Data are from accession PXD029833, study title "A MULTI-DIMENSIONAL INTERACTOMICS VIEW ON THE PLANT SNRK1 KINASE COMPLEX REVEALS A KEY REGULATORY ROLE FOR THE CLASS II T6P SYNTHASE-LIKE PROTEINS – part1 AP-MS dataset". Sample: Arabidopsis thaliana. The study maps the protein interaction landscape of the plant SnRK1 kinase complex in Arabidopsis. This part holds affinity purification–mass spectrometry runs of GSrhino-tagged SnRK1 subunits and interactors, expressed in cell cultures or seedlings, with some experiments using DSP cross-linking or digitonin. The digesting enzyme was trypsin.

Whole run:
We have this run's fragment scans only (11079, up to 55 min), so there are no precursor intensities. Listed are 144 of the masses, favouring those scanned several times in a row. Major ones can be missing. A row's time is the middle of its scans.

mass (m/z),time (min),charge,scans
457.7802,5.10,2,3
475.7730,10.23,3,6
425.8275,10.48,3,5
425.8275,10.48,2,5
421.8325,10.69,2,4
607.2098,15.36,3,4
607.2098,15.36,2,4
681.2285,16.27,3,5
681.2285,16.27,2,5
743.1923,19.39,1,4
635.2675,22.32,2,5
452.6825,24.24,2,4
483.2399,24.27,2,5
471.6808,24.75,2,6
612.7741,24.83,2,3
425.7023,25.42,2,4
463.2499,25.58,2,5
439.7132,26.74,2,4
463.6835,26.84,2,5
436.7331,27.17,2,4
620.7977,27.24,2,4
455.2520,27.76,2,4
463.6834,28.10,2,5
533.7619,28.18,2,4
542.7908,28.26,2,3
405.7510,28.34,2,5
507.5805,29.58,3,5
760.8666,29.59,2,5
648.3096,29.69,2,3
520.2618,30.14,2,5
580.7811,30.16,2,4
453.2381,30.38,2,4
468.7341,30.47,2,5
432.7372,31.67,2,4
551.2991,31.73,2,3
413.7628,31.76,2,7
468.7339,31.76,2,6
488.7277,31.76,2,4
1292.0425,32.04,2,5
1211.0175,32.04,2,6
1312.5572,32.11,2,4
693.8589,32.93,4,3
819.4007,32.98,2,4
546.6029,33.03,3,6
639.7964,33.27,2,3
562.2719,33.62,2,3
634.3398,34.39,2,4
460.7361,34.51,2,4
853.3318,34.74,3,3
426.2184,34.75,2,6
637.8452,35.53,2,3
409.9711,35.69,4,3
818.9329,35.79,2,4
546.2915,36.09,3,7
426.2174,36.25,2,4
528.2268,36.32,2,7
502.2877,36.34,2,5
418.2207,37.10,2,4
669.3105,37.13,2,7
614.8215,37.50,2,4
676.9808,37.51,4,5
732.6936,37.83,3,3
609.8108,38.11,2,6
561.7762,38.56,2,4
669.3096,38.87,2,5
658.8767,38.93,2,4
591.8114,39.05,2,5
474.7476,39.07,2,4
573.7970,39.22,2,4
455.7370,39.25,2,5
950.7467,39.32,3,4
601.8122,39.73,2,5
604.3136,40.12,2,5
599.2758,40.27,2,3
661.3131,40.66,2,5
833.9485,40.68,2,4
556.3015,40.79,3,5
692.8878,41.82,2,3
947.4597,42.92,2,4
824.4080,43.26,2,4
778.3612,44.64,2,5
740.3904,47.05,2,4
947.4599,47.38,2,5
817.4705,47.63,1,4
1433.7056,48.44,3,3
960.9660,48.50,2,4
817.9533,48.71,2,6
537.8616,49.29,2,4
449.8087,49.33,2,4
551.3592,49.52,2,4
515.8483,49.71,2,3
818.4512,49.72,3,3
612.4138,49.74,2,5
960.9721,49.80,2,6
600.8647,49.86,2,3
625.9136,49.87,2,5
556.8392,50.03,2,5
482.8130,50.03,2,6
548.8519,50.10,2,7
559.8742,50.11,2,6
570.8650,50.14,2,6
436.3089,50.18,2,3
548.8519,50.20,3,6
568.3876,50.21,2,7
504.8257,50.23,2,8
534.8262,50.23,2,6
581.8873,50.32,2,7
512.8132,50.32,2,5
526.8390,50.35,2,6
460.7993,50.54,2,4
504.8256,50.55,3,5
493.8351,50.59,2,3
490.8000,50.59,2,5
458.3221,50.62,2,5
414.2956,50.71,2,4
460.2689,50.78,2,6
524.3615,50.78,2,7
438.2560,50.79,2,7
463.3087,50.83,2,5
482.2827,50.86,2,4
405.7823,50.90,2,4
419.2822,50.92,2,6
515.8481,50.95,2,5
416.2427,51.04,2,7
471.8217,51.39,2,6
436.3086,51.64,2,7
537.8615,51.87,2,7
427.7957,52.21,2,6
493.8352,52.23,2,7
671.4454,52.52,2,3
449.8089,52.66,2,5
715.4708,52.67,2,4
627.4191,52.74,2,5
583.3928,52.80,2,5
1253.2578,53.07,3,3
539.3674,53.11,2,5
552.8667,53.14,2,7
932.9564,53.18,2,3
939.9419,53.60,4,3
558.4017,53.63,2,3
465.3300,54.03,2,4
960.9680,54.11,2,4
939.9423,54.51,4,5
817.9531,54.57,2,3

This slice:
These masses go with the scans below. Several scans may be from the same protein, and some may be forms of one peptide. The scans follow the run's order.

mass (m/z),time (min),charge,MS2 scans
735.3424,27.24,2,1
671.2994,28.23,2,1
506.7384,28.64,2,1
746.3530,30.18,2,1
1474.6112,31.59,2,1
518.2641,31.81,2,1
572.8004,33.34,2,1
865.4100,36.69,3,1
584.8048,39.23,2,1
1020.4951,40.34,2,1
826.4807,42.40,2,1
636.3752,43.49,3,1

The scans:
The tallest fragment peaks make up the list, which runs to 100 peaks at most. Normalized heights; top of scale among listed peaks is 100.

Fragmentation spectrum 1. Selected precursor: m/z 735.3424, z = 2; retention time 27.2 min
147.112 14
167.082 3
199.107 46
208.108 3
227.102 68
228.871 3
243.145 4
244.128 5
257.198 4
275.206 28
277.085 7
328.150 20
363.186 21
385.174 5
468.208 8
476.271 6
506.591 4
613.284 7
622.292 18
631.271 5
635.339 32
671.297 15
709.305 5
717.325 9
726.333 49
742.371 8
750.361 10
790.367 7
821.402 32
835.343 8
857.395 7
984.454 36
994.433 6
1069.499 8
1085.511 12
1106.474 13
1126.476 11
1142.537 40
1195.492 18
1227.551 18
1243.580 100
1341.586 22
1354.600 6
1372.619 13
Best match: KNTGPDDHEISEK (prob. 90%)
Source protein: Acetyl-CoA carboxylase 2 (ACC2, F4I1L3)
Fragment annotation:
- parent-H2O²⁺, 726.333
- y12, 1341.586
- y3, 363.186
- y11, 1227.551
- y12²⁺, 671.297
- y1, 147.112
- y6, 742.371
- y7, 857.395
- y4, 476.271
- b2, 243.145

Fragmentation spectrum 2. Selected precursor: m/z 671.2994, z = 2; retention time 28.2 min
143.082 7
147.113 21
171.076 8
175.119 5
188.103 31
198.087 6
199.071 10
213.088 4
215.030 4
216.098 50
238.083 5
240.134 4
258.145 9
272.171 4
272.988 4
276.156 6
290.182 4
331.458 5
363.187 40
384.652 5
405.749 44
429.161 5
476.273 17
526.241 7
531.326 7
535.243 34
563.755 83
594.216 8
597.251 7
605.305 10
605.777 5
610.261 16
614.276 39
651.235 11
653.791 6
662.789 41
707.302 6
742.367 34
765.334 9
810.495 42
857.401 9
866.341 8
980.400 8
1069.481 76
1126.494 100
Against scan 1, the neutral mass is about 128.09 Da lighter. Recurring here: that scan's y1, y3, y4, y6 and y7.
Best match: NTGPDDHEISEK (prob. 99%)
Source protein: Acetyl-CoA carboxylase 2 (ACC2, F4I1L3)
Fragment annotation:
- y10, 1126.494
- y10²⁺, 563.755
- y9, 1069.481
- b2, 216.098
- parent-NH3²⁺, 662.789
- y3, 363.187
- y11²⁺, 614.276
- y9²⁺, 535.243
- y6, 742.367
- a2, 188.103
- y1, 147.113
- y4, 476.273
- b2-NH3, 199.071
- y5, 605.305
- y7, 857.401
- y2-H2O, 258.145
- int(PDDHE), 594.216
- b8, 866.341
- y9-H2O²⁺, 526.241
- b2-H2O, 198.087
- int(PDDHEI), 707.302
- y2, 276.156
- int(PD), 213.088

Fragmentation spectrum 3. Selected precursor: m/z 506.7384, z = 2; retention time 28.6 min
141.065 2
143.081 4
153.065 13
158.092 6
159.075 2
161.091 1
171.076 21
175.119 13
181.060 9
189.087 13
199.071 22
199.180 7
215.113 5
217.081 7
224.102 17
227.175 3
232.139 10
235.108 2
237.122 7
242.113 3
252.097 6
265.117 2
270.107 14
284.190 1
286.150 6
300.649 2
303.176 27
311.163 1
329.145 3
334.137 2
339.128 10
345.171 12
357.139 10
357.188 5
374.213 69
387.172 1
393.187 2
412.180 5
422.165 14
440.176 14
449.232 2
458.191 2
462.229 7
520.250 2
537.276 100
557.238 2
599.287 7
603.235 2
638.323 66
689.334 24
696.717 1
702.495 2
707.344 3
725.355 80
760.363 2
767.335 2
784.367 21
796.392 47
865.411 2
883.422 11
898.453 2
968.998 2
Best match: ESASTYAAGR (prob. 99%)
Source protein: Protein RRC1 (RRC1, Q9C5J3)
Fragment annotation:
- y5, 537.276
- y7, 725.355
- y4, 374.213
- y6, 638.323
- y8, 796.392
- y3, 303.176
- b2-H2O, 199.071
- b3-H2O, 270.107
- y1, 175.119
- a2, 189.087
- y9, 883.422
- y2, 232.139
- b4-H2O, 357.139
- int(TY-CO), 237.122
- b2, 217.081
- y3-NH3, 286.150
- y1-NH3, 158.092
- y4-NH3, 357.188
- y2-NH3, 215.113
- int(AA), 143.081
- y7-H2O, 707.344
- int(SA), 159.075
- int(TY), 265.117
- int(YA), 235.108
- y9-H2O, 865.411
- y5-NH3, 520.250
- int(SA-H2O), 141.065
- b5-H2O, 458.191

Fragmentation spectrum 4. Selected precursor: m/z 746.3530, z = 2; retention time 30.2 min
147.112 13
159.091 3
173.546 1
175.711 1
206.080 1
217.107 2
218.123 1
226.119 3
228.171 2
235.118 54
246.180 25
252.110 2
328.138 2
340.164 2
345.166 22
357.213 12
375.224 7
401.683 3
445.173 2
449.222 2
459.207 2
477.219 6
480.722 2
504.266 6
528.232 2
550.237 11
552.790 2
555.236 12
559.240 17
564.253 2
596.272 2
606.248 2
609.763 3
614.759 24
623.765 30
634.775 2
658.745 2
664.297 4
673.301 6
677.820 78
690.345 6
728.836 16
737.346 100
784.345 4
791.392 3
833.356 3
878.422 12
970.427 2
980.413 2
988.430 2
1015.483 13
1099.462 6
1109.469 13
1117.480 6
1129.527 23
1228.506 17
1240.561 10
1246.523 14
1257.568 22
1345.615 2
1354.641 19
Best match: HPQNHSTWEEVK (prob. 99%)
Source protein: Protein RRC1 (RRC1, Q9C5J3)
Fragment annotation:
- parent-H2O²⁺, 737.346
- y11²⁺, 677.820
- b2, 235.118
- b10²⁺, 623.765
- y2, 246.180
- b10-H2O²⁺, 614.759
- y9, 1129.527
- b3-H2O, 345.166
- y11, 1354.641
- b10-H2O, 1228.506
- b9²⁺, 559.240
- b10, 1246.523
- y1, 147.112
- y8, 1015.483
- y3-H2O, 357.213
- y7, 878.422
- b9-H2O²⁺, 550.237
- y10-NH3, 1240.561
- y3, 375.224
- y5, 690.345
- b9-H2O, 1099.462
- b4, 477.219
- y4, 504.266
- b9, 1117.480
- b11²⁺, 673.301
- b7-H2O, 784.345
- b11-H2O²⁺, 664.297
- b7²⁺, 401.683
- y6, 791.392
- int(PQ), 226.119
- Imm-W, 159.091
- b8-H2O, 970.427
- b8, 988.430
- int(PQNHS), 564.253
- a4, 449.222
- int(PQN), 340.164
- b4-H2O, 459.207
- y2-H2O, 228.171
- b5-H2O, 596.272
- b2-H2O, 217.107
- int(WEE), 445.173
- int(NH), 252.110

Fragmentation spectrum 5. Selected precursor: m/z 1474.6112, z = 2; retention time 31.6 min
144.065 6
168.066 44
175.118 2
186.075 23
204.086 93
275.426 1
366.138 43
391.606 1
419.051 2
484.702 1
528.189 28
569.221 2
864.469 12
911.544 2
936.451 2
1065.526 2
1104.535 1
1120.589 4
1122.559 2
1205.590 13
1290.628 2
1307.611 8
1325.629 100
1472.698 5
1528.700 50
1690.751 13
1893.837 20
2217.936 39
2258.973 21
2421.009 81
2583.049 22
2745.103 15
Best match: none found

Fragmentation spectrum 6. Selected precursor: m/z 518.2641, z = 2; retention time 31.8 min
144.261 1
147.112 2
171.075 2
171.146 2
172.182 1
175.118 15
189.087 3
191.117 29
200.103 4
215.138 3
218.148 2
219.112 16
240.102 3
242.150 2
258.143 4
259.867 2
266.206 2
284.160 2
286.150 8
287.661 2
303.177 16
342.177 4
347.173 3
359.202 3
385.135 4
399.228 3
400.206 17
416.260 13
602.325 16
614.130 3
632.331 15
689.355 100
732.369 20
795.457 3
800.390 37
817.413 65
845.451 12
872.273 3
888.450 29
Best match: FAQGDTLQR (prob. 99%)
Source protein: Protein RRC1 (RRC1, Q9C5J3) (or a close relative)
Fragment annotation:
- y6, 689.355
- y7, 817.413
- y7-NH3, 800.390
- a2, 191.117
- y8, 888.450
- y7-H2O²⁺, 400.206
- b2, 219.112
- y2, 303.177
- y1, 175.118
- y5, 632.331
- y3, 416.260
- y2-NH3, 286.150
- int(AQ), 200.103
- int(TL), 215.138
- b3, 347.173
- int(LQ), 242.150

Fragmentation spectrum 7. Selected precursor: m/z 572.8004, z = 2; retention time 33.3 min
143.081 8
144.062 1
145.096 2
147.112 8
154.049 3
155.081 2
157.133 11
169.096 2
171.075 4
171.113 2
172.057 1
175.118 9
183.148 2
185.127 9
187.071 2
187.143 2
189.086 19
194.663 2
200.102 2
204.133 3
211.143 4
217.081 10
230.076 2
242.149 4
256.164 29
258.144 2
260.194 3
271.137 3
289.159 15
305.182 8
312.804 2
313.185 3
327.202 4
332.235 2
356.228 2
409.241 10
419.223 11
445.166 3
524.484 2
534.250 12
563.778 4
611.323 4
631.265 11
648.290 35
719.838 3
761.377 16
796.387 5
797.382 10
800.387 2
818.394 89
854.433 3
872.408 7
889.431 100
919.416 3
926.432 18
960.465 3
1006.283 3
Best match: AAIAGINDNTGK (prob. 99%)
Source protein: Acetyl-CoA carboxylase 2 (ACC2, F4I1L3)
Fragment annotation:
- y9, 889.431
- y8, 818.394
- y6, 648.290
- b3, 256.164
- y7, 761.377
- y5, 534.250
- int(AI-CO), 157.133
- y4, 419.223
- y6-NH3, 631.265
- int(AI), 185.127
- b2, 143.081
- y3, 305.182
- y1, 147.112
- y9-NH3, 872.408
- int(IAG), 242.149
- b4, 327.202
- y2, 204.133
- int(NDNT), 445.166
- int(AIAG), 313.185
- y8-H2O, 800.387
- int(ND), 230.076
- int(GI), 171.113

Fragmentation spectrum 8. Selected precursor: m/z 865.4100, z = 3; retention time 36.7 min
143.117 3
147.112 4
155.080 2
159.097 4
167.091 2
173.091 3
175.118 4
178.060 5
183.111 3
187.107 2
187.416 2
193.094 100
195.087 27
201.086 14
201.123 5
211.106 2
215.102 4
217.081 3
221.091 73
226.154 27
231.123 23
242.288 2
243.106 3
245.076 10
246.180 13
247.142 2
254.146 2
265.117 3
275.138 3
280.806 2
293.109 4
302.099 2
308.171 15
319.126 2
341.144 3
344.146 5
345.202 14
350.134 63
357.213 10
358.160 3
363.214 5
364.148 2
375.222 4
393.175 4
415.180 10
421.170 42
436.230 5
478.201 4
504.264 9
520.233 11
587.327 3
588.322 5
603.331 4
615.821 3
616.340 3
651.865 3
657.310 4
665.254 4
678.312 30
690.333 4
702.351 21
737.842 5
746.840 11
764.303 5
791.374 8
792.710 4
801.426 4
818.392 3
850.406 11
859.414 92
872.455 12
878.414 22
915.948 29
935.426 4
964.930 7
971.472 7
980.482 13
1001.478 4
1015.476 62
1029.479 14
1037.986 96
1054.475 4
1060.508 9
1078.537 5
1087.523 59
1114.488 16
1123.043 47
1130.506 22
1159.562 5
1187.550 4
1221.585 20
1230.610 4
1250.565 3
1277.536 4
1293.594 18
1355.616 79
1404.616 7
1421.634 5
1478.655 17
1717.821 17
Compared with scan 4, this peptide measures about 1102.52 Da heavier. Shared peaks include that scan's y1, y2, y3, y4, y7 and y8.
Best match: GYEAVDEIPKHPQN(+0.98)HSTWEEVK (prob. 99%)
Source protein: Protein RRC1 (RRC1, Q9C5J3)
Fragment annotation:
- a2, 193.094
- y17²⁺, 1037.986
- y14²⁺, 859.414
- y11, 1355.616
- b2, 221.091
- b3, 350.134
- y8, 1015.476
- y18²⁺, 1087.523
- y19²⁺, 1123.043
- b4, 421.170
- y11²⁺, 678.312
- y15²⁺, 915.948
- int(PK), 226.154
- y9, 1130.506
- y7, 878.414
- b11-H2O, 1221.585
- y14, 1717.821
- y17-NH3²⁺, 1029.479
- int(EA), 201.086
- y2, 246.180
- y16²⁺, 980.482
- b5, 520.233
- y12²⁺, 746.840
- int(EAVD), 415.180
- y3-H2O, 357.213
- int(DE), 245.076
- y4, 504.264
- y16-H2O²⁺, 971.472
- y12-H2O²⁺, 737.842
- int(PKH), 363.214
- int(PKHPQ), 588.322
- int(VDE), 344.146
- b7, 764.303
- y1, 147.112
- int(VD), 215.102
- int(YE), 293.109
- y3, 375.222
- int(HPQN(+0.98)), 478.201
- a4, 393.175
- int(DE-CO), 217.081
- int(EA-CO), 173.091
- int(YE-CO), 265.117
- int(DEI), 358.160
- int(PQN(+0.98)), 341.144
- int(VD-CO), 187.107
- int(YEA), 364.148

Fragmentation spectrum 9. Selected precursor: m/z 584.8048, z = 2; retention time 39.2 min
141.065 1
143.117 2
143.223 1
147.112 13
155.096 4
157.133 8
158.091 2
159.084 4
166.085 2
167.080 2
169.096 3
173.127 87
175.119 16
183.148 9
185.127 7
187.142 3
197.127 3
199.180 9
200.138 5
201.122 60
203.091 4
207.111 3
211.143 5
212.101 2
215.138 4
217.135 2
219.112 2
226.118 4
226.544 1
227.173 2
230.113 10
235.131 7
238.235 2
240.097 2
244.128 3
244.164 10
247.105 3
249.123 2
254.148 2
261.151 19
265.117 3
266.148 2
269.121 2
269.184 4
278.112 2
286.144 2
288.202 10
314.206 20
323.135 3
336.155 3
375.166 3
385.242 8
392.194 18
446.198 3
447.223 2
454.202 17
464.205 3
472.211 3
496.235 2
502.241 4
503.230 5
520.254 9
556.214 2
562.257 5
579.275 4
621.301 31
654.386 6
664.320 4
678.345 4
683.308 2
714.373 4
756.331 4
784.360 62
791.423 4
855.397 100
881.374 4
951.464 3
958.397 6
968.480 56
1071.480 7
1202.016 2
Best match: SLIAYTQMNK (prob. 99%)
Source protein: Ubiquitin-fold modifier-conjugating enzyme 1 (At1g27530, Q9SXC8)
Fragment annotation:
- y7, 855.397
- a2, 173.127
- y6, 784.360
- b2, 201.122
- y8, 968.480
- y5, 621.301
- b3, 314.206
- y2, 261.151
- y3, 392.194
- y1, 147.112
- int(TQ), 230.113
- y4, 520.254
- int(LI-CO), 199.180
- int(IA-CO), 157.133
- b4, 385.242
- int(IA), 185.127
- y4-NH3, 503.230
- y4-H2O, 502.241
- y2-NH3, 244.128
- int(YT), 265.117
- int(AYT), 336.155
- y3-NH3, 375.166
- int(YT-H2O), 247.105
- int(LI), 227.173
- int(TQ-H2O), 212.101

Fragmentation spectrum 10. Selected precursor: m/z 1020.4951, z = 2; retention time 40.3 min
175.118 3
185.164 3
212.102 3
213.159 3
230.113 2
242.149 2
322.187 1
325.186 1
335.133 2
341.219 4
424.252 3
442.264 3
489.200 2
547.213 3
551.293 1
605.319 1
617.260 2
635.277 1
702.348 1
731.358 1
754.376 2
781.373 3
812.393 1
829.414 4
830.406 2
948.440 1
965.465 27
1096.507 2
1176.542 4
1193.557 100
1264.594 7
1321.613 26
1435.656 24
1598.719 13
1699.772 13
Best match: VLQTYNGAPMPSTEQTFR (prob. 99%)
Source protein: Polyadenylate-binding protein RBP45A (RBP45A, Q9FPJ8)
Fragment annotation:
- y10, 1193.557
- y8, 965.465
- y12, 1321.613
- y13, 1435.656
- y15, 1699.772
- y14, 1598.719
- y11, 1264.594
- b8-H2O, 829.414
- b3, 341.219
- b2, 213.159
- y6, 781.373
- y1, 175.118
- b4, 442.264
- b4-H2O, 424.252
- int(QT-H2O), 212.102
- a2, 185.164
- int(QT), 230.113
- int(LQ), 242.149
- int(YNG), 335.133
- y9, 1096.507
- b8-NH3, 830.406
- b6-NH3, 702.348
- y8-NH3, 948.440
- y4, 551.293
- y2, 322.187

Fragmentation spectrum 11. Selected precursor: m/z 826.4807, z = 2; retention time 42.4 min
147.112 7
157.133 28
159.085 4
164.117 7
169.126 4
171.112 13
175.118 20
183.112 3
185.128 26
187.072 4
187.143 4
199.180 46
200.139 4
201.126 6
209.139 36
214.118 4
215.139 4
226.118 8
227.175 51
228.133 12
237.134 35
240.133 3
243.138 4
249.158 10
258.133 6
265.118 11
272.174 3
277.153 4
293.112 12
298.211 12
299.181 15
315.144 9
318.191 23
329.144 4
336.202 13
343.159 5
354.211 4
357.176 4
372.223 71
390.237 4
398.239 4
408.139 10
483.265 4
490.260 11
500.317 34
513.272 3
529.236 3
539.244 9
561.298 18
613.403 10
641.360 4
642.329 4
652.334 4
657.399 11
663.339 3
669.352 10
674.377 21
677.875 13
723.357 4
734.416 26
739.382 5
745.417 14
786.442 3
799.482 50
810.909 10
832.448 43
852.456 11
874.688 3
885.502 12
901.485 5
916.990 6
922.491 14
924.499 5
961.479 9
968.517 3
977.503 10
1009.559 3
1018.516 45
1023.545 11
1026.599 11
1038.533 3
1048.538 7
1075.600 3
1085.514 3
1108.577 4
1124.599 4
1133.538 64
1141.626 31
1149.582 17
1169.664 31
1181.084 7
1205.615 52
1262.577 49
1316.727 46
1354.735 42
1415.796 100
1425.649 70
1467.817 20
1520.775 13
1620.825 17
Best match: AILGGVDNIWIKPGAK (prob. 99%)
Source protein: rRNA 2'-O-methyltransferase fibrillarin 1 (FIB1, Q9FEF8) (or a close relative)
Fragment annotation:
- y4, 372.223
- y7, 799.482
- y13, 1354.735
- y5, 500.317
- y10, 1141.626
- a2, 157.133
- y14²⁺, 734.416
- b2, 185.128
- y14, 1467.817
- y13²⁺, 677.875
- b3, 298.211
- int(LGG), 228.133
- y9, 1026.599
- y13-NH3²⁺, 669.352
- y6, 613.403
- int(PGA), 226.118
- y1, 147.112
- y2-NH3, 201.126
- int(DNI), 343.159
- y4-H2O, 354.211
- y10-NH3, 1124.599
- int(VDN), 329.144
- b8-NH3, 723.357
- y2-H2O, 200.139
- int(GGV), 214.118
- int(DNIW), 529.236

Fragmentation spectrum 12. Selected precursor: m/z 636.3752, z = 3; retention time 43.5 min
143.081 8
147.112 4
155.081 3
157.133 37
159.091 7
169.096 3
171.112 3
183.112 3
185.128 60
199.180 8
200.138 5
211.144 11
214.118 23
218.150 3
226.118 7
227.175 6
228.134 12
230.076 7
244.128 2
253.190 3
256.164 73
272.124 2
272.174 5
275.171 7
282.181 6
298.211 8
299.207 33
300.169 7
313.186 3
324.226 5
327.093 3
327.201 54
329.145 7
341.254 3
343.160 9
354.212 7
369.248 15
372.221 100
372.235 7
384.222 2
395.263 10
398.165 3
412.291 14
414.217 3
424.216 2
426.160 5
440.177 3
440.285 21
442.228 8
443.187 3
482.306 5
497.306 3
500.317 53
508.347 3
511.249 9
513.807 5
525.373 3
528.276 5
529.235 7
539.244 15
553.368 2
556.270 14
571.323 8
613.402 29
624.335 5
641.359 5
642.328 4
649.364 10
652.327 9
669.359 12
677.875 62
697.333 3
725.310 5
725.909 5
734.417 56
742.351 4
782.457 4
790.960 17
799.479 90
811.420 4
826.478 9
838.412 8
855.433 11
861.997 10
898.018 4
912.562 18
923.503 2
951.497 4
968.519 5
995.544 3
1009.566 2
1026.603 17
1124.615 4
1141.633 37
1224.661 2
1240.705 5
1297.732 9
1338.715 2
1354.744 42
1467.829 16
Relative to scan 11, the neutral mass is about 255.16 Da heavier. The peaks in common include that scan's y6, y7, y9, y10, y13, y13²⁺, y14 and y14²⁺. Shifted by that mass: scan 11's b2 to 440.285 (b5 here), b3 to 553.368 (b6 here).
Best match: LAAAILGGVDNIWIKPGAK (prob. 99%)
Source protein: rRNA 2'-O-methyltransferase fibrillarin 1 (FIB1, Q9FEF8) (or a close relative)
Fragment annotation:
- y4, 372.221
- y7, 799.479
- b3, 256.164
- y13²⁺, 677.875
- b2, 185.128
- y14²⁺, 734.417
- b4, 327.201
- y5, 500.317
- y13, 1354.744
- a2, 157.133
- y10, 1141.633
- a4, 299.207
- y6, 613.402
- int(AAA), 214.118
- b5, 440.285
- y8, 912.562
- y9, 1026.603
- y15²⁺, 790.960
- y14, 1467.829
- int(AAIL), 369.248
- a5, 412.291
- y13-NH3²⁺, 669.359
- int(NI), 228.134
- y12²⁺, 649.364
- y17²⁺, 861.997
- int(DNI), 343.160
- y12, 1297.732
- y16²⁺, 826.478
- y10²⁺, 571.323
- int(AIL), 298.211
- int(AA), 143.081
- int(IL-CO), 199.180
- int(VDNI), 442.228
- int(VDN), 329.145
- y4-H2O, 354.212
- y3, 275.171
- int(IW), 300.169
- int(DN), 230.076
- int(DNIW), 529.235
- Imm-W, 159.091
- int(PGA), 226.118
- int(IL), 227.175
- y11, 1240.705
- y14-NH3²⁺, 725.909
- int(IW-CO), 272.174
- y2-H2O, 200.138
- y9²⁺, 513.807
- y7-NH3, 782.457
- y10-NH3, 1124.615
- y1, 147.112
- int(LG), 171.112
- y2, 218.150
- b11, 995.544
- int(PG), 155.081
- a6, 525.373
- int(GVD), 272.124
- b6, 553.368

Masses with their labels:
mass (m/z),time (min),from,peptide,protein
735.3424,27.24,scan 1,KNTGPDDHEISEK,ACC2
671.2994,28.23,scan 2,NTGPDDHEISEK,ACC2
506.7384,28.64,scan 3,ESASTYAAGR,RRC1
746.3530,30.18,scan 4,HPQNHSTWEEVK,RRC1
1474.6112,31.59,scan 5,unlabelled,-
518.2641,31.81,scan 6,FAQGDTLQR,RRC1 (or a close relative)
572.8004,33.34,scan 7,AAIAGINDNTGK,ACC2
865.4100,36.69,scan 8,GYEAVDEIPKHPQN(+0.98)HSTWEEVK,RRC1
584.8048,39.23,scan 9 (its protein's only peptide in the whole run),SLIAYTQMNK,At1g27530 (rests on one peptide)
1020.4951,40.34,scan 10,VLQTYNGAPMPSTEQTFR,RBP45A
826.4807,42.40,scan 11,AILGGVDNIWIKPGAK,FIB1 (or a close relative)
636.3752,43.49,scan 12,LAAAILGGVDNIWIKPGAK,FIB1 (or a close relative)

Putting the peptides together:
- Scans 1, 2 and 7: 3 peptides of Acetyl-CoA carboxylase 2 (ACC2, F4I1L3). These scans cover residues 1213-1225 and 1953-1964 of its 2355 residues.
- Scans 3, 4, 6 and 8: 4 peptides of Protein RRC1 (RRC1, Q9C5J3). These scans cover residues 379-387, 418-427 and 672-693 of its 946 residues. 1 of the peptides could also come from a close relative.
- Scans 11 and 12: 2 peptides of rRNA 2'-O-methyltransferase fibrillarin 1 (FIB1, Q9FEF8). These scans cover residues 128-146 of its 308 residues. Each could also come from a close relative.